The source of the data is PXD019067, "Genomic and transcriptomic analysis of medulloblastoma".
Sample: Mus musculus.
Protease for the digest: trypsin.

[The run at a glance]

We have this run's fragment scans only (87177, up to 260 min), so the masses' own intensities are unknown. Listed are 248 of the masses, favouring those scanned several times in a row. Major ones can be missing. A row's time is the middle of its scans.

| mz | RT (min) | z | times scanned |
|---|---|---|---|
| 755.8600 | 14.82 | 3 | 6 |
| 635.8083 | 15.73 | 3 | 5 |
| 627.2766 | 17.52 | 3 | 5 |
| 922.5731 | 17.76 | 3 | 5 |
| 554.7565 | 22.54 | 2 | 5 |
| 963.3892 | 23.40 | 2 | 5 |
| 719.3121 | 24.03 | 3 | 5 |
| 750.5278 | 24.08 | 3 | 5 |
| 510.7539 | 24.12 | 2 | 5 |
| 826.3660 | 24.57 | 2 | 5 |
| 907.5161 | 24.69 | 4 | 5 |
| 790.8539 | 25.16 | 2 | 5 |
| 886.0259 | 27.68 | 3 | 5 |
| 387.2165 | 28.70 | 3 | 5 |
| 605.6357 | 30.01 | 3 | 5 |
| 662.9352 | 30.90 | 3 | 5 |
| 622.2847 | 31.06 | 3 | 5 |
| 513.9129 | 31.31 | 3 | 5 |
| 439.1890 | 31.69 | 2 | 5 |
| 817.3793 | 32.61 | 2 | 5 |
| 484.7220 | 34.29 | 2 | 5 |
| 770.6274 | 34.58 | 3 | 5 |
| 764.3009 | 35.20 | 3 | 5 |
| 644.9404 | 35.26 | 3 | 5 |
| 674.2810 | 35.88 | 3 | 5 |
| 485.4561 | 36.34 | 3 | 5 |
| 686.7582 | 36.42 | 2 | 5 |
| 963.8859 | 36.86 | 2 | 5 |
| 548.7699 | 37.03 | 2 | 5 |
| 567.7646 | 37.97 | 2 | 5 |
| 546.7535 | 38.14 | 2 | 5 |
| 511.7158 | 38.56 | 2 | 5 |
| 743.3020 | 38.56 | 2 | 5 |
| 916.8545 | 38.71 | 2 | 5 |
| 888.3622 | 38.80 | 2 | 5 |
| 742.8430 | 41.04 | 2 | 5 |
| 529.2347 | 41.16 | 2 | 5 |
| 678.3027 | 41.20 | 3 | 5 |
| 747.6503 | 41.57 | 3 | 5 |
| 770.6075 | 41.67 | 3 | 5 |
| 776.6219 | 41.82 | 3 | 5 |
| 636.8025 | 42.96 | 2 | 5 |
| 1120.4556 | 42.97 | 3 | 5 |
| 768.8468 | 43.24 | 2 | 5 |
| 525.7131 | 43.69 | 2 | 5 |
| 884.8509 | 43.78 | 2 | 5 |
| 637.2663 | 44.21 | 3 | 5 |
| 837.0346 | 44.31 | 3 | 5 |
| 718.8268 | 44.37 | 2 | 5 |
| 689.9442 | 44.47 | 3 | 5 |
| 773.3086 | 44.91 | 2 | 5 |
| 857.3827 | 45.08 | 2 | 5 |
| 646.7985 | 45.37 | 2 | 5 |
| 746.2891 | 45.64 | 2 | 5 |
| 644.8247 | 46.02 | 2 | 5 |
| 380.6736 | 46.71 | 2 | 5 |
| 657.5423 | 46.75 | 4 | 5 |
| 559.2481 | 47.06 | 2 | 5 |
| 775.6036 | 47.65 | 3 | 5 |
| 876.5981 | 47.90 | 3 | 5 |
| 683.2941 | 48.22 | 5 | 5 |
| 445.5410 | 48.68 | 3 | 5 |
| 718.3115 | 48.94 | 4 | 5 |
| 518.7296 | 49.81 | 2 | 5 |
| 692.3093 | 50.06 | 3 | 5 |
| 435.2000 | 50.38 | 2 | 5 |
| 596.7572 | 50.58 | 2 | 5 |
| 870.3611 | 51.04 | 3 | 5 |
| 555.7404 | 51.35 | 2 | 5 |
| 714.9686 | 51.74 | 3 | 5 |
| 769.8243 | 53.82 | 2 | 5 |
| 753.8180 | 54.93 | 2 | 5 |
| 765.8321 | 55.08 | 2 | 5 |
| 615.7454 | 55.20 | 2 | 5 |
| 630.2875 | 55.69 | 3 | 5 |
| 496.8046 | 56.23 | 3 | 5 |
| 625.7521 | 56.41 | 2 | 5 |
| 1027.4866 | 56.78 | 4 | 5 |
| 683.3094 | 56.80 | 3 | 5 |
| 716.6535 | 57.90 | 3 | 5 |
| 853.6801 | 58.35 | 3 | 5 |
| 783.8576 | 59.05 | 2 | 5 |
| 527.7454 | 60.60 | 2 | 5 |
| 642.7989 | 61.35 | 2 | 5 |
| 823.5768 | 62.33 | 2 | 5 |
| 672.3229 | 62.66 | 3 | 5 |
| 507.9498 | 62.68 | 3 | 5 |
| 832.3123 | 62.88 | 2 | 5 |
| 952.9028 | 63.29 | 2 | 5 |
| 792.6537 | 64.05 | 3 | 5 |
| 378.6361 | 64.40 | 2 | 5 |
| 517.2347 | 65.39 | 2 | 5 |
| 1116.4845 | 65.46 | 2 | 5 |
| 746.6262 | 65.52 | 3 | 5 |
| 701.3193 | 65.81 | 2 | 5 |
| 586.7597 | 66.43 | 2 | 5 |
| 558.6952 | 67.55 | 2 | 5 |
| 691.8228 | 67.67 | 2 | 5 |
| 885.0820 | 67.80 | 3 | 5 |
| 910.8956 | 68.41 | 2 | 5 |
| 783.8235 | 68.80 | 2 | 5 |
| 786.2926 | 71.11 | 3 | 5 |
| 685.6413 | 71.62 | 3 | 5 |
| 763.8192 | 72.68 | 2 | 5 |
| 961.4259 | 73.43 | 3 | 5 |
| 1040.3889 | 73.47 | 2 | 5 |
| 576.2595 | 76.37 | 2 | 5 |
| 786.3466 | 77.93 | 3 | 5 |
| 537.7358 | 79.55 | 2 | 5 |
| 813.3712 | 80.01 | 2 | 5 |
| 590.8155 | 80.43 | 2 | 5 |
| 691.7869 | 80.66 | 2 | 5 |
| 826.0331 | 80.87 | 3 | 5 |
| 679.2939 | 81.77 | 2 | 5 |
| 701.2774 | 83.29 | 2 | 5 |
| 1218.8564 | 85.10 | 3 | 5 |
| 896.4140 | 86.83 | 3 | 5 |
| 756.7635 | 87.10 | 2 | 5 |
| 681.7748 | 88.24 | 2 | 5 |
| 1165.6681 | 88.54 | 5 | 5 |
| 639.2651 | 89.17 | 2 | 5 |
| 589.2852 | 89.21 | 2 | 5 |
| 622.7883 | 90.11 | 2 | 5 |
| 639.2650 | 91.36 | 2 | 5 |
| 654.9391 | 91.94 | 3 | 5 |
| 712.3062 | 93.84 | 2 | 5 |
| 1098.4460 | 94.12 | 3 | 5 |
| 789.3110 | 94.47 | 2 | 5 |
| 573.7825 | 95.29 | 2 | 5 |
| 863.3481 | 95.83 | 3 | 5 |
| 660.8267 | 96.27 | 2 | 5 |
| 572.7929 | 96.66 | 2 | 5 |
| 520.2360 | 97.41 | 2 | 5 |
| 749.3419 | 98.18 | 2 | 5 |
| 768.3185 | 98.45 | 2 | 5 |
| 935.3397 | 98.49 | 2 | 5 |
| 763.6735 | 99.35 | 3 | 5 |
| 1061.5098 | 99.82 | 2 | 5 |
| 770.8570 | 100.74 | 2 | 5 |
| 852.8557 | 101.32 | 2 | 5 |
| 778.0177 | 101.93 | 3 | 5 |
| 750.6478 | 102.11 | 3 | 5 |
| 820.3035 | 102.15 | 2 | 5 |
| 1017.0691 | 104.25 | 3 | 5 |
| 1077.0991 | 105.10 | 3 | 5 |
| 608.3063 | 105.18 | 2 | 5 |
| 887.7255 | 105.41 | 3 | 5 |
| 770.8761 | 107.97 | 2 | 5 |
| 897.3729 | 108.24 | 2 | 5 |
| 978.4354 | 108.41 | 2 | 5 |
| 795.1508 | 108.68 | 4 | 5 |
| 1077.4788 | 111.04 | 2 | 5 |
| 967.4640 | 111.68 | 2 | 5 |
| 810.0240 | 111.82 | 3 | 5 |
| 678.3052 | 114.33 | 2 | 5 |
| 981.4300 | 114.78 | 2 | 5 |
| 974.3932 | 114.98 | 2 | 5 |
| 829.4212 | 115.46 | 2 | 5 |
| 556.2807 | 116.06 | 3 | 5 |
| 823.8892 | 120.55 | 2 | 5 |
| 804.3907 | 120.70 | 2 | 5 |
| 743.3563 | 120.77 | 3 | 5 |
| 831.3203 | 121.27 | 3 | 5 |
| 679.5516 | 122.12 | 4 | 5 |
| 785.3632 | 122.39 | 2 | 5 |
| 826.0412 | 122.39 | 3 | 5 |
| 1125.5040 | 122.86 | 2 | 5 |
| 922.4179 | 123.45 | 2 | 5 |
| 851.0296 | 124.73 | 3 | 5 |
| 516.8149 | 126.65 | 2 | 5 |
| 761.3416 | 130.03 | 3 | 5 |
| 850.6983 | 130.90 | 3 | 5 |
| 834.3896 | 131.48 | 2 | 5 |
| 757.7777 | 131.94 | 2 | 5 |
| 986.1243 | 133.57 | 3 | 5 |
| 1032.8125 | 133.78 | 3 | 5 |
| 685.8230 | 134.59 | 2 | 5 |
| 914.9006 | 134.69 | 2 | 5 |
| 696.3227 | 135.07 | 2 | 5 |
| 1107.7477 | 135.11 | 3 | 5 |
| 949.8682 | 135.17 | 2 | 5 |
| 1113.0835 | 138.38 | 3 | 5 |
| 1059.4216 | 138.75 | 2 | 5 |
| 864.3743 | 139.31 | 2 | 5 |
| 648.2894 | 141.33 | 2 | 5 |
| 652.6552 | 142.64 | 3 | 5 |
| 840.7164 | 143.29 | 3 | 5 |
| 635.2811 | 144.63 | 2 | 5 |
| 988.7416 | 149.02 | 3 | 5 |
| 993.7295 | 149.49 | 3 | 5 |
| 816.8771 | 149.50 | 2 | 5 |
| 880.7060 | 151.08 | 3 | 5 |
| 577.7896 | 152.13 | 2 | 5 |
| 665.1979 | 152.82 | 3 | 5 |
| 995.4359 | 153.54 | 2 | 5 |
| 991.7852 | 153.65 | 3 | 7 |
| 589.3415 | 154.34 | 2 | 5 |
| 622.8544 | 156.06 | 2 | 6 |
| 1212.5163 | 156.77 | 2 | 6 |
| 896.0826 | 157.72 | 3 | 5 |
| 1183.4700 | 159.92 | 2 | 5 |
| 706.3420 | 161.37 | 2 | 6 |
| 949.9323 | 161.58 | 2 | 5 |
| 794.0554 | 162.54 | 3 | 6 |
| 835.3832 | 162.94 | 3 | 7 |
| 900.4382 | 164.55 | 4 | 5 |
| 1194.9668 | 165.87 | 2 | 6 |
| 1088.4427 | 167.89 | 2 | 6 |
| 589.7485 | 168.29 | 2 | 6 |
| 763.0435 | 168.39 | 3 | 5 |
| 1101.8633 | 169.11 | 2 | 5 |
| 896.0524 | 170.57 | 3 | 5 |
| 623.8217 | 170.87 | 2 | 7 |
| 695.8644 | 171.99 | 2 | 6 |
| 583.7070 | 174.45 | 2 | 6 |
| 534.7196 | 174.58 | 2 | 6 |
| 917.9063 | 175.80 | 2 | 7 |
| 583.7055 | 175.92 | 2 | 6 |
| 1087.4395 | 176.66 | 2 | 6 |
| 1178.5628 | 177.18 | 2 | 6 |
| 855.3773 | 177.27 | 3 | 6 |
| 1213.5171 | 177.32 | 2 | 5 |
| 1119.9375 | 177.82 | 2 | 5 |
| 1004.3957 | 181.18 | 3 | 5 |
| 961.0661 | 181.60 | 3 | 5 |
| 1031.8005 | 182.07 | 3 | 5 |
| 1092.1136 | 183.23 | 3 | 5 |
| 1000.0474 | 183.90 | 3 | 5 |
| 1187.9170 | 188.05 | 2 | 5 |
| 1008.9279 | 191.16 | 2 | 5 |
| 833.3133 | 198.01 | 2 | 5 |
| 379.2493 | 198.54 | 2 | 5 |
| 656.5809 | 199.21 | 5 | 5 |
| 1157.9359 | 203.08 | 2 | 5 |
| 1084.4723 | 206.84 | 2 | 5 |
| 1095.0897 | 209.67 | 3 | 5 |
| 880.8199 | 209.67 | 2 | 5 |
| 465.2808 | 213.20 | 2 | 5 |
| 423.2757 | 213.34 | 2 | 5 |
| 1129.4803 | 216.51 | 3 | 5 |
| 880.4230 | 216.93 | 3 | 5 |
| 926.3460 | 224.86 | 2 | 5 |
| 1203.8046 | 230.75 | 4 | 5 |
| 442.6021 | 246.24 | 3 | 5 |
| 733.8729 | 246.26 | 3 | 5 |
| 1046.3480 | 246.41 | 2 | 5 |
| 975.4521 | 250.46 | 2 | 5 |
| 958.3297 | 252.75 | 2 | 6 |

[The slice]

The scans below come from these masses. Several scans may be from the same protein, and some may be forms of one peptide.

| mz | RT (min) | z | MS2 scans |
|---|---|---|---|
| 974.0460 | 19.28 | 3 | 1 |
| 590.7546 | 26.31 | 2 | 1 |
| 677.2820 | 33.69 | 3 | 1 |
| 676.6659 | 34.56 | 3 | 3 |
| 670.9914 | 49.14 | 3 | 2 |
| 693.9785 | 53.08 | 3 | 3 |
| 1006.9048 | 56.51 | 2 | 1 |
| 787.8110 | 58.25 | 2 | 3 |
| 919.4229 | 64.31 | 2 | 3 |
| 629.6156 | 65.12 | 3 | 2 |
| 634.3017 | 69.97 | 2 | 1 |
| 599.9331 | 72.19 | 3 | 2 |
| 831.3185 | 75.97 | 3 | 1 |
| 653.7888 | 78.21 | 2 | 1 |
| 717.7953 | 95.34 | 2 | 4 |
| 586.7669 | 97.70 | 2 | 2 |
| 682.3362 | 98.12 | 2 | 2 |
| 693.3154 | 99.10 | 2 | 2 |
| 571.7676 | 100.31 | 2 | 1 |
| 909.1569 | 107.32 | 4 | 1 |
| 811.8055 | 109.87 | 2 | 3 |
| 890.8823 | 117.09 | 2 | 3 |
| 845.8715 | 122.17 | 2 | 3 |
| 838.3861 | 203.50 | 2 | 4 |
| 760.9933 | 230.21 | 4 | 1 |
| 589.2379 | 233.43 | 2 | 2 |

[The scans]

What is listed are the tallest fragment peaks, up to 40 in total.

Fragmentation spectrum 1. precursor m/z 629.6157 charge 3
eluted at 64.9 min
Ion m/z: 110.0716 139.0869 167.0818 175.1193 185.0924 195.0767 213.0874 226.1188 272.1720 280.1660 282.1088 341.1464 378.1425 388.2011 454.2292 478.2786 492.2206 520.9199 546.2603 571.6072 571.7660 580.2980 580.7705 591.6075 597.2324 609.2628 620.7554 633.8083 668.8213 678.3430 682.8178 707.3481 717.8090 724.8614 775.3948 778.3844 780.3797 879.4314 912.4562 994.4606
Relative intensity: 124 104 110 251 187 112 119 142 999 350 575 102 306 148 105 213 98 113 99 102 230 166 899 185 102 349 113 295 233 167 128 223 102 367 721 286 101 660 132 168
Assigned peaks: 175.1193 y1 +R; 678.3430 y6; 775.3948 y7 +P; 388.2011 y7²⁺; 912.4562 y8 +H; 633.8083 y11²⁺ +PEQ; 213.0874 b2 +DP; 341.1464 b3 +Q; 454.2292 b4 +L; 724.8614 y13-H3PO4²⁺; 195.0767 b2-H2O; 185.0924 a2; 378.1425 int LS[Phospho]P; 492.2206 int PEQH; 110.0716 immonium H
Putative IDs:
- DPQLS[Phospho]PEQHPSSLSER - 99%
Source protein: Cordon-bleu protein-like 1 (Cobll1, Q3UMF0)

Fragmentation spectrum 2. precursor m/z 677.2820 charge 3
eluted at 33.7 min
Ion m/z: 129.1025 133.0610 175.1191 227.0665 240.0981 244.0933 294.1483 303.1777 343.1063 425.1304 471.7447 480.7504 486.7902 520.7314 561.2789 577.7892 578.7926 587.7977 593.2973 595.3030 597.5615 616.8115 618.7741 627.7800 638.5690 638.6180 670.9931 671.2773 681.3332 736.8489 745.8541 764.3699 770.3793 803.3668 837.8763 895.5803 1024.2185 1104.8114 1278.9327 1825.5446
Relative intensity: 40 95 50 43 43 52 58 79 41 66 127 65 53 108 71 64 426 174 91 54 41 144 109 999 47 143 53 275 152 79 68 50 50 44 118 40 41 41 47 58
Assigned peaks: 175.1191 y1 +R; 764.3699 y6; 616.8115 y10²⁺; 681.3332 y11²⁺ +E; 745.8541 y12²⁺ +E; 803.3668 y13²⁺ +D; 736.8489 y12-H2O²⁺; 837.8763 y14-H3PO4²⁺; 240.0981 b2-H2O; 671.2773 p-H2O³⁺
Putative IDs:
- QES[Phospho]DEESRPQNTNYPR - 90%
Source protein: Transcription intermediary factor 1-alpha (Trim24, Q64127)

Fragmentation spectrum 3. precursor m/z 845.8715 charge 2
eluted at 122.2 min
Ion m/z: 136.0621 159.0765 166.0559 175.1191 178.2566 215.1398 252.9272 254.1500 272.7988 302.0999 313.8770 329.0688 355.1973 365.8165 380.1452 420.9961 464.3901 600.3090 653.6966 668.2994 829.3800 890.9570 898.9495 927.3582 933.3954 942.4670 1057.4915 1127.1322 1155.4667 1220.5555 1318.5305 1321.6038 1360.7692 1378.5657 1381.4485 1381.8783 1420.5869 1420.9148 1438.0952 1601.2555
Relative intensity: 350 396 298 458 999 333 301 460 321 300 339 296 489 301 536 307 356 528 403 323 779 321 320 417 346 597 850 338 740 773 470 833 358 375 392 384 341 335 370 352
Assigned peaks: 175.1191 y1 +R; 927.3582 y7; 1155.4667 y9 +DL; 1318.5305 y10 +Y; 159.0765 b2 +AS; 600.3090 y5-H3PO4; 829.3800 y7-H3PO4; 942.4670 y8-H3PO4; 1057.4915 y9-H3PO4; 1220.5555 y10-H3PO4; 1321.6038 y11-H3PO4; 254.1500 b3-H2O; 355.1973 b4-H2O; 215.1398 int IT; 380.1452 int TYD
Putative IDs:
- ASITYDLNDNS[Phospho]LER - 99%
Source protein: Mis18-binding protein 1 (Mis18bp1, Q80WQ8)

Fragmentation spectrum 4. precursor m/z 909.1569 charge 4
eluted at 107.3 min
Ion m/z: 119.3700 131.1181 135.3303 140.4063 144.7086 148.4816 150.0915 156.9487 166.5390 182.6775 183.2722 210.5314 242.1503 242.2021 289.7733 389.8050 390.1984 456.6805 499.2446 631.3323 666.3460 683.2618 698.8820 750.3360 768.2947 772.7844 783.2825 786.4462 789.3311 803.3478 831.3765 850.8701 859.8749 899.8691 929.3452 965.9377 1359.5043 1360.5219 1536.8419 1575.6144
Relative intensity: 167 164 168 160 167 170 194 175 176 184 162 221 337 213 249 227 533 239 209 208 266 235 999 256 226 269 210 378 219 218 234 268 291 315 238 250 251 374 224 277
Assigned peaks: 786.4462 y7; 698.8820 y13²⁺; 789.3311 b7; 1360.5219 b12
Putative IDs:
- DSLQC[Carbamidomethyl]QGHLS[Phospho]PGVSSVC[Carbamidomethyl]DDDPPSSNKPLSSNLR - 40%
- DS[Phospho]LQC[Carbamidomethyl]QGHLSPGVSSVC[Carbamidomethyl]DDDPPSSNKPLSSNLR - 10%
- DSLQC[Carbamidomethyl]QGHLSPGVS[Phospho]SVC[Carbamidomethyl]DDDPPSSNKPLSSNLR - 5%
- DSLQC[Carbamidomethyl]QGHLSPGVSS[Phospho]VC[Carbamidomethyl]DDDPPSSNKPLSSNLR - 5%
Same sequence; the site is what is uncertain.
Source protein: Zinc finger protein 827 (Znf827, Q505G8), if the peptide is right

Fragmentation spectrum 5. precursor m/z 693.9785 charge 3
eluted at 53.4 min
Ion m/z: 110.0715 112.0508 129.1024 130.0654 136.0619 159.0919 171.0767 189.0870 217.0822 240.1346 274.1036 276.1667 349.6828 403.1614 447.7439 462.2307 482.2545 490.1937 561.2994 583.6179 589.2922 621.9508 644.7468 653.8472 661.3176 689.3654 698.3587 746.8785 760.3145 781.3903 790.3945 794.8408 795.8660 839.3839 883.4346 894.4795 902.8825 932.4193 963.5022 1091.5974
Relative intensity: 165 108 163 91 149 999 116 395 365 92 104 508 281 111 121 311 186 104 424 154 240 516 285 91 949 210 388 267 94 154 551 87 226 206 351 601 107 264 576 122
Assigned peaks: 276.1667 y2 +TR; 462.2307 y4 +GE; 561.2994 y5 +V; 698.3587 y6 +H; 349.6828 y6²⁺; 894.4795 y8 +PV; 447.7439 y8²⁺; 795.8660 y14²⁺; 839.3839 y15²⁺ +S; 932.4193 y16²⁺ +W; 621.9508 y16³⁺; 217.0822 b2 +SE; 403.1614 b3 +W; 490.1937 b4 +S; 760.3145 b13²⁺; 902.8825 b16²⁺ +VGE; 963.5022 y9-H3PO4; 482.2545 y9-H3PO4²⁺; 1091.5974 y10-H3PO4; 653.8472 y12-H3PO4²⁺; 689.3654 y13-H3PO4²⁺; 746.8785 y14-H3PO4²⁺; 790.3945 y15-H3PO4²⁺; 883.4346 y16-H3PO4²⁺; 189.0870 a2; 661.3176 p-H3PO4³⁺; 274.1036 int SDA; 110.0715 immonium H; 159.0919 immonium W
Putative IDs:
- SEWSDASQKS[Phospho]PVHVGETR - 99%
Source protein: Transcription intermediary factor 1-alpha (Trim24, Q64127)

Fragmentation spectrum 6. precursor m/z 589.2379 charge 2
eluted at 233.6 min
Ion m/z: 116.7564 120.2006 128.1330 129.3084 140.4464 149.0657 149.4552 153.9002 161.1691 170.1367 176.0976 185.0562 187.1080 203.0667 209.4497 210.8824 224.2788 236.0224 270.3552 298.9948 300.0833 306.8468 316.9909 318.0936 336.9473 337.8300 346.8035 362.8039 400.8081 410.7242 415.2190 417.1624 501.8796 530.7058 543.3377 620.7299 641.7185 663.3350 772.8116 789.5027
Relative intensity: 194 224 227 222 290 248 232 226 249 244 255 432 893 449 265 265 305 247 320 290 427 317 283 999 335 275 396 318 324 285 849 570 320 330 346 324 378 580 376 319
Assigned peaks: 203.0667 b2 +DS; 318.0936 b3 +D; 417.1624 b4 +V; 187.1080 y2-H3PO4; 415.2190 y4-H3PO4; 663.3350 y6-H3PO4; 185.0562 b2-H2O; 300.0833 b3-H2O
Putative IDs:
- DSDVFTDLS[Phospho]V - 95%
Source protein: Activating signal cointegrator 1 complex subunit 3 (Ascc3, E9PZJ8)

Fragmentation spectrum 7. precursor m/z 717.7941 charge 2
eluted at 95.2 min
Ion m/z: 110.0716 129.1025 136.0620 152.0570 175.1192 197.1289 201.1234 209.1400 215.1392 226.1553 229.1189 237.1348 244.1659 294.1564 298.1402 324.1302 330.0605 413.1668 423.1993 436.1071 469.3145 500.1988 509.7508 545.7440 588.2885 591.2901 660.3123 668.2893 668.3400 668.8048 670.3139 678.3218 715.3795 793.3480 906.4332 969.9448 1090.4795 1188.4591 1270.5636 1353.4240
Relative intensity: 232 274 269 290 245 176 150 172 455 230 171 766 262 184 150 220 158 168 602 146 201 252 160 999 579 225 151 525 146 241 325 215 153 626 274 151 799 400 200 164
Assigned peaks: 237.1348 b2 +VH; 294.1564 b3 +G; 423.1993 b4 +E; 591.2901 b6 +PA; 678.3218 b7 +S; 793.3480 b8 +D; 906.4332 b9 +L; 1188.4591 b11 +S[Phospho]D; 229.1189 y2-H2O; 660.3123 b7-H2O; 1090.4795 b11-H3PO4; 545.7440 b11-H3PO4²⁺; 209.1400 a2; 668.8048 p-H3PO4²⁺; 298.1402 int EPA; 324.1302 int HGE; 110.0716 immonium H
Putative IDs:
- VHGEPASDLS[Phospho]DID - 99%
Source protein: Bromodomain-containing protein 1 (Brd1, G5E8P1)

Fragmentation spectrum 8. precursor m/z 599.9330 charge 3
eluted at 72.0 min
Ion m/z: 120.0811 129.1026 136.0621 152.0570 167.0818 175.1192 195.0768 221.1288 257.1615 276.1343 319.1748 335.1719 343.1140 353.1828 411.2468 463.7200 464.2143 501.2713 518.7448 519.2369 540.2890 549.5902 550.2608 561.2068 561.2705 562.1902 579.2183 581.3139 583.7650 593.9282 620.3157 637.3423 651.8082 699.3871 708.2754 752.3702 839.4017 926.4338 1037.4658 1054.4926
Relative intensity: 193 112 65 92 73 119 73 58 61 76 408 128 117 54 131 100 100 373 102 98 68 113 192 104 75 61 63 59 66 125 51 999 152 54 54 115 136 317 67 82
Assigned peaks: 175.1192 y1 +R; 411.2468 y3 +HV; 540.2890 y4 +E; 637.3423 y5 +P; 319.1748 y5²⁺; 752.3702 y6 +D; 839.4017 y7 +S; 926.4338 y8 +S; 463.7200 y8²⁺; 1054.4926 y9 +Q; 651.8082 y11²⁺ +TF; 257.1615 y2-NH3; 620.3157 y5-NH3; 1037.4658 y9-NH3; 518.7448 y9-H2O²⁺; 519.2369 y9-NH3²⁺; 579.2183 b5-H2O; 593.9282 p-H2O³⁺; 276.1343 int FQ; 464.2143 int TFQS; 120.0811 immonium F
Putative IDs:
- QS[Phospho]SLTFQSSDPEHVR - 50%
- QSS[Phospho]LTFQSSDPEHVR - 50%
Same sequence; the site is what is uncertain.
Source protein: Cordon-bleu protein-like 1 (Cobll1, Q3UMF0)

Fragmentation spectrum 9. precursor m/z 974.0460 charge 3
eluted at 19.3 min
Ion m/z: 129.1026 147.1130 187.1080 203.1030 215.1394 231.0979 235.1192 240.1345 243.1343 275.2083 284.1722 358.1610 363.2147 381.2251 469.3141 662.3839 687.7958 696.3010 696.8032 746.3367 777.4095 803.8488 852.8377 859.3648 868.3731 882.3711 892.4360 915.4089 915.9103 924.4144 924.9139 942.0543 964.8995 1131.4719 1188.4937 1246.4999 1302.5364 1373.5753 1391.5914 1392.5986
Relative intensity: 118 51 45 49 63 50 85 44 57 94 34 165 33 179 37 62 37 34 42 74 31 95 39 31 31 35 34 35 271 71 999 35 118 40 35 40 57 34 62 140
Assigned peaks: 147.1130 y1 +K; 284.1722 y2 +H; 381.2251 y3 +P; 1131.4719 y10; 1188.4937 y11 +G; 1302.5364 y13 +GG; 1373.5753 y14 +A; 231.0979 b2 +TE; 129.1026 y1-H2O; 363.2147 y3-H2O; 203.1030 a2
Putative IDs:
- TENAGDQHGGGGGGGS[Phospho]GAAGGGGGENYDDPHK - 85%
Source protein: Heterogeneous nuclear ribonucleoprotein L (Hnrnpl, Q8R081)

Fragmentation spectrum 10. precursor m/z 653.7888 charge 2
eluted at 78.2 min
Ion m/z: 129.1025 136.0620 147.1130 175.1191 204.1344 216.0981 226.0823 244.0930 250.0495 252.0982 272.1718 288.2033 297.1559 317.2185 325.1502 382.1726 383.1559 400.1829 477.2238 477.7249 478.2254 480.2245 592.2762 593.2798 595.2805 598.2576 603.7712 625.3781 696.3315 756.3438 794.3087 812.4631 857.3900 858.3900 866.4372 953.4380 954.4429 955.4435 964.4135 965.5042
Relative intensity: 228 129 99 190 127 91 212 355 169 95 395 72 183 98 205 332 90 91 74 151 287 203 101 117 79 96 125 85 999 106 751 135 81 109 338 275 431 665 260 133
Assigned peaks: 175.1191 y1 +R; 272.1718 y2 +P; 794.3087 y6; 964.4135 y8 +GL; 244.0930 b2 +EN; 400.1829 b4 +VG; 696.3315 y6-H3PO4; 866.4372 y8-H3PO4; 965.5042 y9-H3PO4; 226.0823 b2-H2O; 325.1502 b3-H2O; 382.1726 b4-H2O; 383.1559 b4-NH3; 216.0981 a2
Putative IDs:
- ENVGLPEES[Phospho]PR - 99%
Source protein: Protein ELYS (Ahctf1, Q8CJF7)

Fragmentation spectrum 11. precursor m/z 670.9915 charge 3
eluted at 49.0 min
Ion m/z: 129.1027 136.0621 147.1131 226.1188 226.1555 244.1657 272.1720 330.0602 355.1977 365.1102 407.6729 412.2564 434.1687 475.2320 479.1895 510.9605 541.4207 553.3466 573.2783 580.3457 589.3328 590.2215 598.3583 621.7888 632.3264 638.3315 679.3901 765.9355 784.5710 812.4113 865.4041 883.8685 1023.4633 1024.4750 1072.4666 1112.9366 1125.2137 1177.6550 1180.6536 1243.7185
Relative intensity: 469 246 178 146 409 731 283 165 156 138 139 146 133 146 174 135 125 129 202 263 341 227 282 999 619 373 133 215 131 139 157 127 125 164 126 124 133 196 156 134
Assigned peaks: 147.1131 y1 +K; 244.1657 y2 +P; 598.3583 y6; 412.2564 y8²⁺ +PK; 1177.6550 y11 +PQE; 589.3328 y11²⁺; 765.9355 y14²⁺ +PQK; 129.1027 y1-H2O; 226.1555 y2-H2O; 580.3457 y6-H2O; 638.3315 p-H3PO4³⁺; 355.1977 int EPK
Putative IDs:
- [Gln->pyro-Glu]-QDSS[Phospho]PQKPQEPKPTGVPK - 80%
- [Gln->pyro-Glu]-QDS[Phospho]SPQKPQEPKPTGVPK - 10%
Same sequence; the site is what is uncertain.
Source protein: Nicotinamide/nicotinic acid mononucleotide adenylyltransferase 1 (Nmnat1, Q9EPA7)

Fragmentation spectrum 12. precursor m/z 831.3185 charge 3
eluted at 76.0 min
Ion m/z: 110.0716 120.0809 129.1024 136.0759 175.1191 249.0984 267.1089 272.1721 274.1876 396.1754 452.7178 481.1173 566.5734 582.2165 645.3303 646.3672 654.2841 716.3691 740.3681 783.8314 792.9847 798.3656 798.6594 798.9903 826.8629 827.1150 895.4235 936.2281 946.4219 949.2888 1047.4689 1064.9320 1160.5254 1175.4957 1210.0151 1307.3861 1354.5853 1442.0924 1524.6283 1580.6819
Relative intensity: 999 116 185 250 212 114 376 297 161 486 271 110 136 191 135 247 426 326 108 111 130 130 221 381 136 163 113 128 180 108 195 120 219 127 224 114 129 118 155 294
Assigned peaks: 175.1191 y1 +R; 272.1721 y2 +P; 646.3672 y5 +FVQ; 267.1089 b2 +HE; 582.2165 b5 +AED; 1175.4957 y10-H3PO4; 1524.6283 y13-H3PO4; 826.8629 y14-H3PO4²⁺; 249.0984 b2-H2O; 798.6594 p-H3PO4³⁺; 110.0716 immonium H; 120.0809 immonium F; 798.9903 p-H3PO4³⁺ 13C
Putative IDs:
- HEAEDC[Carbamidomethyl]KFSDDS[Phospho]DDDFVQPR - 75%
- HEAEDC[Carbamidomethyl]KFS[Phospho]DDSDDDFVQPR - 10%
Same sequence; the site is what is uncertain.
Source protein: Transcription intermediary factor 1-alpha (Trim24, Q64127)

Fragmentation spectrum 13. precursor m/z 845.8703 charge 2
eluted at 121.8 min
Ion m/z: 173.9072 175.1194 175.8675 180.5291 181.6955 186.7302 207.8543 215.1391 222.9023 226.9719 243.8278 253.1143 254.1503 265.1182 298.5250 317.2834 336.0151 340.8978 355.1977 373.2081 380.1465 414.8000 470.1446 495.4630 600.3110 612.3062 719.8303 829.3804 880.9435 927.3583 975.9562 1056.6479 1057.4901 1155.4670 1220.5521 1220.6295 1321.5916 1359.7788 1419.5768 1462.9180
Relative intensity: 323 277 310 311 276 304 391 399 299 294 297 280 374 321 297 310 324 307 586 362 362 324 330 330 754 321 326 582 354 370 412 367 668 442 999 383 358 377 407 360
The same precursor as scan 3 and at about the same time. Shared peaks include that scan's y1, y7 and y9.
Assigned peaks: 175.1194 y1 +R; 927.3583 y7; 1155.4670 y9 +DL; 1419.5768 y11 +TY; 373.2081 b4; 600.3110 y5-H3PO4; 829.3804 y7-H3PO4; 1057.4901 y9-H3PO4; 1220.5521 y10-H3PO4; 1321.5916 y11-H3PO4; 254.1503 b3-H2O; 355.1977 b4-H2O; 380.1465 int TYD
Putative IDs:
- ASITYDLNDNS[Phospho]LER - 90%
Source protein: Mis18-binding protein 1 (Mis18bp1, Q80WQ8)

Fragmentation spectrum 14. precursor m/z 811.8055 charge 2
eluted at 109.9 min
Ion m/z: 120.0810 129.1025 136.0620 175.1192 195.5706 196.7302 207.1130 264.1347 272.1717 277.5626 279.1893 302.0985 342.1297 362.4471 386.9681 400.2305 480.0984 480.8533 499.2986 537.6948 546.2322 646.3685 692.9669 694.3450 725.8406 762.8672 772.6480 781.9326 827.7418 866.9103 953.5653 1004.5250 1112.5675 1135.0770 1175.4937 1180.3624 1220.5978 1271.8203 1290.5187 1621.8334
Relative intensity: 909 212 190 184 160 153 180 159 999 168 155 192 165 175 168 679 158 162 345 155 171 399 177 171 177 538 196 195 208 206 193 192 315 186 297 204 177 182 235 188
Assigned peaks: 175.1192 y1 +R; 272.1717 y2 +P; 400.2305 y3 +Q; 499.2986 y4 +V; 646.3685 y5 +F; 1175.4937 y10-H3PO4; 1290.5187 y11-H3PO4; 207.1130 a2; 120.0810 immonium F
Putative IDs:
- FSDDS[Phospho]DDDFVQPR - 98%
Source protein: Transcription intermediary factor 1-alpha (Trim24, Q64127)

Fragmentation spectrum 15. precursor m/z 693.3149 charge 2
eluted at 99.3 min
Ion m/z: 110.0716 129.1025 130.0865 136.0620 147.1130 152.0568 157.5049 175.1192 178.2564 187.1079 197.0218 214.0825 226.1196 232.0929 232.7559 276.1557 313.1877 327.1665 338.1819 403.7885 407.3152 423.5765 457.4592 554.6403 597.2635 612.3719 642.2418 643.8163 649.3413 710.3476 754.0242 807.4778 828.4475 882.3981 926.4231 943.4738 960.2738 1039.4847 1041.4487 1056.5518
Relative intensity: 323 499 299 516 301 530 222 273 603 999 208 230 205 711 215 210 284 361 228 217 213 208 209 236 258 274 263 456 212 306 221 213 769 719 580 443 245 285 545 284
Assigned peaks: 147.1130 y1 +K; 597.2635 y5; 710.3476 y6 +L; 926.4231 y8 +SE; 1041.4487 y9 +D; 232.0929 b3 +SGS; 129.1025 y1-H2O; 130.0865 y1-NH3; 313.1877 y3-H3PO4; 612.3719 y6-H3PO4; 828.4475 y8-H3PO4; 943.4738 y9-H3PO4; 1056.5518 y10-H3PO4; 214.0825 b3-H2O; 327.1665 b4-H2O
Putative IDs:
- SGSLDSELSVS[Phospho]PK - 95%
Source protein: A-kinase anchor protein 13 (Akap13, E9Q394)

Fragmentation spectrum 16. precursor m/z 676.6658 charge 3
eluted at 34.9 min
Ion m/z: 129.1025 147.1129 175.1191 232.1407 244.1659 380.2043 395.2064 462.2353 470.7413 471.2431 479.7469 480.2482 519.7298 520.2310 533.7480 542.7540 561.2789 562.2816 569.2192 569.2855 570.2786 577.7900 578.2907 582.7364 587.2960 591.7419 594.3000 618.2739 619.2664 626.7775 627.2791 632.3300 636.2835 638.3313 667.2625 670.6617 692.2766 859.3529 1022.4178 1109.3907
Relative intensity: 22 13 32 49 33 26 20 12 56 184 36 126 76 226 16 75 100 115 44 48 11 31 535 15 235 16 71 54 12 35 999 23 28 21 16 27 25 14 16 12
Assigned peaks: 147.1129 y1 +K; 244.1659 y2 +P; 129.1025 y1-H2O; 670.6617 p-H2O³⁺
Putative IDs:
- QDSS[Phospho]PQKPQEPKPTGVPK - 30%
- QDSSPQKPQEPKPT[Phospho]GVPK - 20%
- QDS[Phospho]SPQKPQEPKPTGVPK - 10%
Same sequence; the site is what is uncertain.
Source protein: Nicotinamide/nicotinic acid mononucleotide adenylyltransferase 1 (Nmnat1, Q9EPA7), if the peptide is right

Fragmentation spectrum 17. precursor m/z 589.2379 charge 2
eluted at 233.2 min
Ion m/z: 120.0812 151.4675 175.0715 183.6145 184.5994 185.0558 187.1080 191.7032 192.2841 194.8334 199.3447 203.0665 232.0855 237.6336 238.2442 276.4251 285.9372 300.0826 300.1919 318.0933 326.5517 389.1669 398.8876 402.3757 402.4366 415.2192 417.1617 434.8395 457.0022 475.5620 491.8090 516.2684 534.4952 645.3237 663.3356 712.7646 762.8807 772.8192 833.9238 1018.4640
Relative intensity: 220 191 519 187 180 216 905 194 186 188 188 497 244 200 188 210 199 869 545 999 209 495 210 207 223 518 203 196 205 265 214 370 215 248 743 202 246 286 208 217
The same precursor as scan 6 and at about the same time. Recurring here: that scan's b2, b3 and b4.
Assigned peaks: 203.0665 b2 +DS; 318.0933 b3 +D; 417.1617 b4 +V; 187.1080 y2-H3PO4; 300.1919 y3-H3PO4; 415.2192 y4-H3PO4; 516.2684 y5-H3PO4; 663.3356 y6-H3PO4; 185.0558 b2-H2O; 300.0826 b3-H2O; 175.0715 a2; 389.1669 a4; 120.0812 immonium F
Putative IDs:
- DSDVFTDLS[Phospho]V - 98%
Source protein: Activating signal cointegrator 1 complex subunit 3 (Ascc3, E9PZJ8)

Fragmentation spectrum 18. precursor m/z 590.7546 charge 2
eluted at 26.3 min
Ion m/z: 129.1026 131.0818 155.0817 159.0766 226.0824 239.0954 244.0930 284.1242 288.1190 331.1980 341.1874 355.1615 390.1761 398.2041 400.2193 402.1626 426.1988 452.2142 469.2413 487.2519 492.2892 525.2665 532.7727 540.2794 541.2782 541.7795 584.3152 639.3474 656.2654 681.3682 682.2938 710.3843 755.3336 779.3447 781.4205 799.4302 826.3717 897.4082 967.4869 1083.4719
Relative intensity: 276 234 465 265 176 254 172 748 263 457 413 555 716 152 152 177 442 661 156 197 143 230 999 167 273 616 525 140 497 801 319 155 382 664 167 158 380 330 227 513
Assigned peaks: 682.2938 y6; 779.3447 y7 +P; 390.1761 y7²⁺; 159.0766 b2 +SA; 288.1190 b3 +E; 402.1626 b4 +N; 584.3152 y6-H3PO4; 681.3682 y7-H3PO4; 341.1874 y7-H3PO4²⁺; 131.0818 a2
Putative IDs:
- SAENPPSGS[Phospho]VR - 50%
- SAENPPS[Phospho]GSVR - 35%
Same sequence; the site is what is uncertain.
Source protein: Mortality factor 4-like protein 2 (Morf4l2, Q9R0Q4)

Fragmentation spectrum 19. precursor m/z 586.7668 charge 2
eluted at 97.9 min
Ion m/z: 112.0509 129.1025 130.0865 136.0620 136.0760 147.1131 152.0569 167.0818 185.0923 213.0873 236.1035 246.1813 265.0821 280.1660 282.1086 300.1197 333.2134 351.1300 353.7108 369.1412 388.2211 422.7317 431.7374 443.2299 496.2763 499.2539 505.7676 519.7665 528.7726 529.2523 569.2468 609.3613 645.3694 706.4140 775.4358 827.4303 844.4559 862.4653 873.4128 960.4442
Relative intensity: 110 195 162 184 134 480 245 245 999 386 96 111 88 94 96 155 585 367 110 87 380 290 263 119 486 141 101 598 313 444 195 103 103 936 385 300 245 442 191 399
Assigned peaks: 147.1131 y1 +K; 246.1813 y2 +V; 333.2134 y3 +S; 496.2763 y4 +Y; 609.3613 y5 +L; 706.4140 y6 +P; 353.7108 y6²⁺; 873.4128 y7 +S[Phospho]; 960.4442 y8 +S; 529.2523 y9²⁺ +P; 213.0873 b2 +DP; 300.1197 b3 +S; 129.1025 y1-H2O; 130.0865 y1-NH3; 775.4358 y7-H3PO4; 388.2211 y7-H3PO4²⁺; 862.4653 y8-H3PO4; 431.7374 y8-H3PO4²⁺; 282.1086 b3-H2O; 369.1412 b4-H3PO4; 185.0923 a2; 136.0760 immonium Y
Putative IDs:
- DPSS[Phospho]PLYSVK - 99%
Source protein: ATP-dependent RNA helicase DDX19A (Ddx19a, Q61655) (or a close relative)

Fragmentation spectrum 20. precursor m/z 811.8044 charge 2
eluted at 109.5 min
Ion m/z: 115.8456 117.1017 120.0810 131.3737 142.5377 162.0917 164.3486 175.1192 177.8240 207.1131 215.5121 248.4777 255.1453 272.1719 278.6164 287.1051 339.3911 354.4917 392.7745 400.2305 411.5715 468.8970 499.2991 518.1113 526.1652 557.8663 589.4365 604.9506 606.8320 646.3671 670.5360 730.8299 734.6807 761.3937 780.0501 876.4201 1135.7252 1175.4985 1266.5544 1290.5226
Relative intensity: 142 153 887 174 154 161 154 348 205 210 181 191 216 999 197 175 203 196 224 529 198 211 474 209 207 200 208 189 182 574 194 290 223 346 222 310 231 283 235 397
The same precursor as scan 14 and at about the same time. Shared peaks include scan 14's y1, y2, y3, y4 and y5.
Assigned peaks: 175.1192 y1 +R; 272.1719 y2 +P; 400.2305 y3 +Q; 499.2991 y4 +V; 646.3671 y5 +F; 761.3937 y6 +D; 876.4201 y7 +D; 255.1453 y2-NH3; 1175.4985 y10-H3PO4; 1290.5226 y11-H3PO4; 207.1131 a2; 120.0810 immonium F
Putative IDs:
- FSDDS[Phospho]DDDFVQPR - 98%
Source protein: Transcription intermediary factor 1-alpha (Trim24, Q64127)

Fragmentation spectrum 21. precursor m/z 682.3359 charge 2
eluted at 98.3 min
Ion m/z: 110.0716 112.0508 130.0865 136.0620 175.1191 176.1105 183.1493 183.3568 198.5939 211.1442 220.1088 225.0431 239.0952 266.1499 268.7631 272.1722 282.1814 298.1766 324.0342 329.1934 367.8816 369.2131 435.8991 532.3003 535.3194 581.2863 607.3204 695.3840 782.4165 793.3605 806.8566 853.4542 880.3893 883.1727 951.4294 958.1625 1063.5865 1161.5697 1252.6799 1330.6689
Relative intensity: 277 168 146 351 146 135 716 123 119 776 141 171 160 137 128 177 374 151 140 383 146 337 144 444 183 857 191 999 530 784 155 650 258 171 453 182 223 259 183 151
Assigned peaks: 175.1191 y1 +R; 329.1934 y3 +PG; 793.3605 y7; 880.3893 y8 +S; 951.4294 y9 +A; 1161.5697 y11 +PL; 581.2863 y11²⁺; 695.3840 y7-H3PO4; 782.4165 y8-H3PO4; 853.4542 y9-H3PO4; 1063.5865 y11-H3PO4; 532.3003 y11-H3PO4²⁺; 183.1493 int PL-CO; 211.1442 int PL; 282.1814 int PLA; 298.1766 int PSL; 369.2131 int PLAS
Putative IDs:
- TTPLASPSLS[Phospho]PGR - 85%
- TTPLASPS[Phospho]LSPGR - 10%
Same sequence; the site is what is uncertain.
Source protein: Protein ELYS (Ahctf1, Q8CJF7)

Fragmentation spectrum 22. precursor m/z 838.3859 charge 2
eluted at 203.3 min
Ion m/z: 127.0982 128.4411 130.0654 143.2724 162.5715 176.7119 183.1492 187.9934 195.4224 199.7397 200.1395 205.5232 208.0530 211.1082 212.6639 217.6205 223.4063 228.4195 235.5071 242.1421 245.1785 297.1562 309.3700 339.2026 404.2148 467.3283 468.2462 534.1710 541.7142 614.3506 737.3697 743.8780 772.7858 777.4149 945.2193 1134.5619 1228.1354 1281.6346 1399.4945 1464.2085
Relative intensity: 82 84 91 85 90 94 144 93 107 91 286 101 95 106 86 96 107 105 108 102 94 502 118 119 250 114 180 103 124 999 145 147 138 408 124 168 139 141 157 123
Assigned peaks: 404.2148 y4; 614.3506 y6 +PL; 777.4149 y7 +Y; 1134.5619 y10 +DEL; 1281.6346 y11 +F; 211.1082 b2-NH3; 297.1562 b3-H3PO4; 200.1395 a2; 339.2026 int PLGA; 468.2462 int PLGAE
Putative IDs:
- NLS[Phospho]FDELYPLGAEK - 90%
Source protein: Protein ELYS (Ahctf1, Q8CJF7)

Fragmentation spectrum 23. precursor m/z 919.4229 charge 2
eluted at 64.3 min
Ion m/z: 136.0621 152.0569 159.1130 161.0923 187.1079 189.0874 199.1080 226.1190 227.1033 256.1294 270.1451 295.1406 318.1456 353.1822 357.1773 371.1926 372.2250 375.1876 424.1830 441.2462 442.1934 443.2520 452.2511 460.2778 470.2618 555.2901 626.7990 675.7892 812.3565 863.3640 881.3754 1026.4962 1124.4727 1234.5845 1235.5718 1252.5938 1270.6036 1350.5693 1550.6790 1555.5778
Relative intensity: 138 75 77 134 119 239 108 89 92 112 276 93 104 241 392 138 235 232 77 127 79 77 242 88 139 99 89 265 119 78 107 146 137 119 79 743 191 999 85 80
Assigned peaks: 372.2250 y3 +PQK; 1124.4727 y9; 1350.5693 y11 +PE; 675.7892 y11²⁺; 1550.6790 y13 +SL; 189.0874 b2 +TS; 375.1876 b4 +VS; 441.2462 y4-H3PO4; 555.2901 y5-H3PO4; 1026.4962 y9-H3PO4; 1252.5938 y11-H3PO4; 626.7990 y11-H3PO4²⁺; 270.1451 b3-H2O; 357.1773 b4-H2O; 470.2618 b5-H2O; 161.0923 a2; 159.1130 int SV-CO; 187.1079 int SV; 199.1080 int PE-CO; 226.1190 int PQ; 227.1033 int PE; 442.1934 int PESQ
Putative IDs:
- TSVSLPESQQQNS[Phospho]PQK - 99%
Source protein: Probable JmjC domain-containing histone demethylation protein 2C (Jmjd1c, Q69ZK6)

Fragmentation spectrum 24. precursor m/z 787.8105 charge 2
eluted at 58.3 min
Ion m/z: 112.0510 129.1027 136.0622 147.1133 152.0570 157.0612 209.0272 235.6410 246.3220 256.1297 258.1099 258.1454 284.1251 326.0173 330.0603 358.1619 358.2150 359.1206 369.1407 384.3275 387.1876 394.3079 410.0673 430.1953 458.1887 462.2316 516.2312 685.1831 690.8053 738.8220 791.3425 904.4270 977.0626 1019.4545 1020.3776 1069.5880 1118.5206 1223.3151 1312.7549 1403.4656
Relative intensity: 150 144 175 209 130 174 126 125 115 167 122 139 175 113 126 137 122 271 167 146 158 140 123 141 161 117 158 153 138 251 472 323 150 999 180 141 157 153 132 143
Assigned peaks: 147.1133 y1 +K; 791.3425 y6; 904.4270 y7 +I; 1019.4545 y8 +D; 1118.5206 y9 +V; 129.1027 y1-H2O; 258.1454 y2-H2O; 387.1876 y3-H2O; 516.2312 y4-NH3; 157.0612 b2-H3PO4; 359.1206 b4-H3PO4; 458.1887 b5-H3PO4; 738.8220 p-H3PO4²⁺; 258.1099 int EQ; 358.1619 int DIE
Putative IDs:
- SS[Phospho]DSVDIEEQEEK - 55%
- S[Phospho]SDSVDIEEQEEK - 30%
- SSDS[Phospho]VDIEEQEEK - 10%
Same sequence; the site is what is uncertain.
Source protein: Telomere-associated protein RIF1 (Rif1, Q6PR54)

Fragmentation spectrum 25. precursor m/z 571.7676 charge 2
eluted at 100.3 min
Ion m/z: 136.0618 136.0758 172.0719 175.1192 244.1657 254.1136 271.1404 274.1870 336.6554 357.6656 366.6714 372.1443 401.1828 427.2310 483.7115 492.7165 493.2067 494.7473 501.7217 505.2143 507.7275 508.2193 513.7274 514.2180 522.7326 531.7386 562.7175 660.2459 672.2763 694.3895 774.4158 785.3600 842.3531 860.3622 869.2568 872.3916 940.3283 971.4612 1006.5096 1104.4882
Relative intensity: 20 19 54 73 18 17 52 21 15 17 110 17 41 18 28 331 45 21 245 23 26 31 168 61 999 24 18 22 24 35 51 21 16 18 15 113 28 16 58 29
Assigned peaks: 244.1657 y2 +PK; 672.2763 y5 +FNS[Phospho]; 785.3600 y6 +L; 872.3916 y7 +S; 971.4612 y8 +V; 172.0719 b2 +NG; 271.1404 b3 +V; 427.2310 y4-H3PO4; 774.4158 y7-H3PO4; 254.1136 b3-NH3
Putative IDs:
- NGVSLFNS[Phospho]PK - 90%
Source protein: Protein ELYS (Ahctf1, Q8CJF7)

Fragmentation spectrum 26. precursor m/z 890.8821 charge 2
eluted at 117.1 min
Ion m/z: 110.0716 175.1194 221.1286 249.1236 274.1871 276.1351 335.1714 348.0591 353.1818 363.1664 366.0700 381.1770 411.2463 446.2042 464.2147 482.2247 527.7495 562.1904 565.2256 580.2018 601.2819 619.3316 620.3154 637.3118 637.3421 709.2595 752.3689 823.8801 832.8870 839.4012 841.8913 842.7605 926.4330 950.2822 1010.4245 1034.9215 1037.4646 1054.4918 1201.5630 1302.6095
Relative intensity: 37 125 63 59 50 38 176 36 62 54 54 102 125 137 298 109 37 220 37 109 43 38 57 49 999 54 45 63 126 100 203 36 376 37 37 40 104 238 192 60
Assigned peaks: 175.1194 y1 +R; 274.1871 y2 +V; 411.2463 y3 +H; 637.3421 y5 +PE; 752.3689 y6 +D; 839.4012 y7 +S; 926.4330 y8 +S; 1054.4918 y9 +Q; 527.7495 y9²⁺; 1201.5630 y10 +F; 601.2819 y10²⁺; 1302.6095 y11 +T; 366.0700 b3 +[Gln->pyro-Glu]-QSS[Phospho]; 580.2018 b5 +LT; 619.3316 y5-H2O; 620.3154 y5-NH3; 1037.4646 y9-NH3; 348.0591 b3-H2O; 381.1770 b4-H3PO4; 482.2247 b5-H3PO4; 562.1904 b5-H2O; 709.2595 b6-H2O; 841.8913 p-H3PO4²⁺; 221.1286 int TF-CO; 249.1236 int TF; 276.1351 int FQ; 363.1664 int FQS; 464.2147 int TFQS; 110.0716 immonium H
Putative IDs:
- [Gln->pyro-Glu]-QSS[Phospho]LTFQSSDPEHVR - 60%
- [Gln->pyro-Glu]-QS[Phospho]SLTFQSSDPEHVR - 35%
Same sequence; the site is what is uncertain.
Source protein: Cordon-bleu protein-like 1 (Cobll1, Q3UMF0)

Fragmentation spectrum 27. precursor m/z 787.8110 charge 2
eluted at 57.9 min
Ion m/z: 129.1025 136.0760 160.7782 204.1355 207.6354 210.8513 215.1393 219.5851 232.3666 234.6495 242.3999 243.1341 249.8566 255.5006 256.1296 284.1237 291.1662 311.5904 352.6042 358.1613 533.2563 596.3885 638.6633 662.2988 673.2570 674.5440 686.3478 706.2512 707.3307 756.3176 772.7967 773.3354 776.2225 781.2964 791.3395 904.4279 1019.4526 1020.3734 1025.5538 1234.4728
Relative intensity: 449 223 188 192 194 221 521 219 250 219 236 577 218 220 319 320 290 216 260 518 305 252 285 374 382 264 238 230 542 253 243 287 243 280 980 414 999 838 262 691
Assigned peaks: 533.2563 y4; 662.2988 y5 +E; 791.3395 y6 +E; 904.4279 y7 +I; 1019.4526 y8 +D; 129.1025 y1-H2O; 773.3354 y6-H2O; 358.1613 int DIE
Putative IDs:
- SSDS[Phospho]VDIEEQEEK - 40%
- S[Phospho]SDSVDIEEQEEK - 35%
- SS[Phospho]DSVDIEEQEEK - 15%
Same sequence; the site is what is uncertain.
Source protein: Telomere-associated protein RIF1 (Rif1, Q6PR54)

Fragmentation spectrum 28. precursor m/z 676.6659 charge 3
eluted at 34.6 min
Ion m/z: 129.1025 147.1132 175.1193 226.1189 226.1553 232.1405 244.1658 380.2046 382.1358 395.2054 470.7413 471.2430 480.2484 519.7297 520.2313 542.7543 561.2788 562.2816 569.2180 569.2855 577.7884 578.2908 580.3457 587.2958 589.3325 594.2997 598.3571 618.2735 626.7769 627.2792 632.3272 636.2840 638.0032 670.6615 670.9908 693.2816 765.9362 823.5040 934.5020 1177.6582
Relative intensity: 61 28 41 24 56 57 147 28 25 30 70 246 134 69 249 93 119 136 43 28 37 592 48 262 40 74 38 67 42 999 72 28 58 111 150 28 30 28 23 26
Assigned peaks: 147.1132 y1 +K; 244.1658 y2 +P; 598.3571 y6; 823.5040 y8 +PK; 1177.6582 y11 +PQE; 589.3325 y11²⁺; 765.9362 y14²⁺ +PQK; 129.1025 y1-H2O; 226.1553 y2-H2O; 580.3457 y6-H2O; 670.6615 p-H2O³⁺; 670.9908 p-NH3³⁺
Putative IDs:
- QDSS[Phospho]PQKPQEPKPTGVPK - 75%
- QDS[Phospho]SPQKPQEPKPTGVPK - 15%
Same sequence; the site is what is uncertain.
Source protein: Nicotinamide/nicotinic acid mononucleotide adenylyltransferase 1 (Nmnat1, Q9EPA7)

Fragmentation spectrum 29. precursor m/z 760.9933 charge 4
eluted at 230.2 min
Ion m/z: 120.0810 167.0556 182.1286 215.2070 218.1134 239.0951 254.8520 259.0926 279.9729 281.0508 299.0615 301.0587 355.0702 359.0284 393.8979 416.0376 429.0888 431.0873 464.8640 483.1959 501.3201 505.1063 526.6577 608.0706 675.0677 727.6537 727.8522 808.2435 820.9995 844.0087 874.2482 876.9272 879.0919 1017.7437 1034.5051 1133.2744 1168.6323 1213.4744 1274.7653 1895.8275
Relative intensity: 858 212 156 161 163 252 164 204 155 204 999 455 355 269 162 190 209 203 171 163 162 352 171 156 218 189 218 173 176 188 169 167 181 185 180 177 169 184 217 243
Assigned peaks: no assignments
Putative IDs: no confident match

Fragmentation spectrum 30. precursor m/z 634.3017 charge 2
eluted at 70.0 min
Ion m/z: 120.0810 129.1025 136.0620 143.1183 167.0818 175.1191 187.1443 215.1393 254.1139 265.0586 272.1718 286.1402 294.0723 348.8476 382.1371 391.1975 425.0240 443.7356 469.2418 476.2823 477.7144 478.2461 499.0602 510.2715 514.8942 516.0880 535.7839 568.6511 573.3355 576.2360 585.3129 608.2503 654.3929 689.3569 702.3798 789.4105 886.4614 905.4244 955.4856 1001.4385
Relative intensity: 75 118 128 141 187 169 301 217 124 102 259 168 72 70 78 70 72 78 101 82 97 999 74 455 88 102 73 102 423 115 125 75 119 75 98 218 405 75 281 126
Assigned peaks: 175.1191 y1 +R; 476.2823 y4 +TVT; 573.3355 y5 +P; 702.3798 y6 +E; 789.4105 y7 +S; 886.4614 y8 +P; 443.7356 y8²⁺; 215.1393 b2 +TL; 382.1371 b3 +S[Phospho]; 955.4856 y9-H3PO4; 478.2461 y9-H3PO4²⁺; 187.1443 a2; 585.3129 p-H3PO4²⁺; 265.0586 int S[Phospho]P
Putative IDs:
- TLS[Phospho]PSEPTVTR - 99%
Source protein: Uncharacterized protein C15orf39 homolog (Q3TEI4)

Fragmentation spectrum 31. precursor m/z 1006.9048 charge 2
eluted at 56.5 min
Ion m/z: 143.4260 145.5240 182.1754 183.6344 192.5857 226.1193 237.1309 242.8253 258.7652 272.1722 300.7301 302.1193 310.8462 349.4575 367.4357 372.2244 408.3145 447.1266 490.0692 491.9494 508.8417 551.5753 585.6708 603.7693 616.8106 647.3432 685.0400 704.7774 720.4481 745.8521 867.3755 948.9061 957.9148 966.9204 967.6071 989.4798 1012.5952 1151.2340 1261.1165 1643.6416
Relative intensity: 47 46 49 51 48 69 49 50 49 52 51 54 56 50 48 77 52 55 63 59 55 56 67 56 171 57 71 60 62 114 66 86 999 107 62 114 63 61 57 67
Assigned peaks: 272.1722 y2 +PR; 989.4798 y8; 616.8106 y10²⁺ +SR; 745.8521 y12²⁺ +EE; 1643.6416 b14-H3PO4; 957.9148 p-H3PO4²⁺; 226.1193 int PQ
Putative IDs:
- [Gln->pyro-Glu]-QES[Phospho]DEESRPQNTNYPR - 90%
Source protein: Transcription intermediary factor 1-alpha (Trim24, Q64127)

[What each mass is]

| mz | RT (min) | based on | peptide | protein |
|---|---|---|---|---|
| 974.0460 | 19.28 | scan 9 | TENAGDQHGGGGGGGS[Phospho]GAAGGGGGENYDDPHK | Hnrnpl |
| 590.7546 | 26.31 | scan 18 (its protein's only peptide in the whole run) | SAENPPSGS[Phospho]VR (site uncertain) | Morf4l2 (rests on one peptide) |
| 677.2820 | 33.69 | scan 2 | QES[Phospho]DEESRPQNTNYPR | Trim24 |
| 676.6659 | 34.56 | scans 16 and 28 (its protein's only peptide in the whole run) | QDSS[Phospho]PQKPQEPKPTGVPK (site uncertain) | Nmnat1 (rests on one peptide) |
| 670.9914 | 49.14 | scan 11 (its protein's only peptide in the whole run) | [Gln->pyro-Glu]-QDSS[Phospho]PQKPQEPKPTGVPK (site uncertain) | Nmnat1 (rests on one peptide) |
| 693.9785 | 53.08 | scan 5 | SEWSDASQKS[Phospho]PVHVGETR | Trim24 |
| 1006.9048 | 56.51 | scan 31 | [Gln->pyro-Glu]-QES[Phospho]DEESRPQNTNYPR | Trim24 |
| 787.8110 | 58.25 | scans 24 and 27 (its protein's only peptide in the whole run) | SS[Phospho]DSVDIEEQEEK (site uncertain) | Rif1 (rests on one peptide) |
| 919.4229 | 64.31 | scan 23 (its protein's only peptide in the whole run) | TSVSLPESQQQNS[Phospho]PQK | Jmjd1c (rests on one peptide) |
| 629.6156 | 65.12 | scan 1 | DPQLS[Phospho]PEQHPSSLSER | Cobll1 |
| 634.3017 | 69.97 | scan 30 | TLS[Phospho]PSEPTVTR | Uncharacterized protein C15orf39 homolog (Q3TEI4) |
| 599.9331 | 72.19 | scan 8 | QS[Phospho]SLTFQSSDPEHVR (site uncertain) | Cobll1 |
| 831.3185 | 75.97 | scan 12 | HEAEDC[Carbamidomethyl]KFSDDS[Phospho]DDDFVQPR (site uncertain) | Trim24 |
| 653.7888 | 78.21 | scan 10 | ENVGLPEES[Phospho]PR | Ahctf1 |
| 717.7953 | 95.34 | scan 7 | VHGEPASDLS[Phospho]DID | Brd1 |
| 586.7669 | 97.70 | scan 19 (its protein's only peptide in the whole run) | DPSS[Phospho]PLYSVK | Ddx19a (or a close relative) (rests on one peptide) |
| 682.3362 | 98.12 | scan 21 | TTPLASPSLS[Phospho]PGR (site uncertain) | Ahctf1 |
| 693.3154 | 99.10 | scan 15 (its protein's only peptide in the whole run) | SGSLDSELSVS[Phospho]PK | Akap13 (rests on one peptide) |
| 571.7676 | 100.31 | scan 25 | NGVSLFNS[Phospho]PK | Ahctf1 |
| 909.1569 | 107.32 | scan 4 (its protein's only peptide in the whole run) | DSLQC[Carbamidomethyl]QGHLS[Phospho]PGVSSVC[Carbamidomethyl]DDDPPSSNKPLSSNLR (only a guess) | Znf827, if the peptide is right (rests on one peptide) |
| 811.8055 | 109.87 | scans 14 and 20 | FSDDS[Phospho]DDDFVQPR | Trim24 |
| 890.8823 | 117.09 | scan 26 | [Gln->pyro-Glu]-QSS[Phospho]LTFQSSDPEHVR (site uncertain) | Cobll1 |
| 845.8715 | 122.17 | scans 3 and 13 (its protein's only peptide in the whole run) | ASITYDLNDNS[Phospho]LER | Mis18bp1 (rests on one peptide) |
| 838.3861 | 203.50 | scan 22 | NLS[Phospho]FDELYPLGAEK | Ahctf1 |
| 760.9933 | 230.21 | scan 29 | unknown | - |
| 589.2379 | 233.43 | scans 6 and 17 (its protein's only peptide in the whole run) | DSDVFTDLS[Phospho]V | Ascc3 (rests on one peptide) |

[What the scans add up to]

- Scans 1, 8 and 26: 2 peptides of Cordon-bleu protein-like 1 (Cobll1, Q3UMF0). These scans cover residues 989-1004 and 1213-1227 of its 1273 residues.
- Scans 2, 5, 12, 14, 20 and 31: 4 peptides of Transcription intermediary factor 1-alpha (Trim24, Q64127). These scans cover residues 743-758, 803-820 and 1018-1037 of its 1051 residues.
- Scans 10, 21, 22 and 25: 4 peptides of Protein ELYS (Ahctf1, Q8CJF7). These scans cover residues 1073-1082, 1209-1221, 1499-1509 and 1539-1552 of its 2243 residues.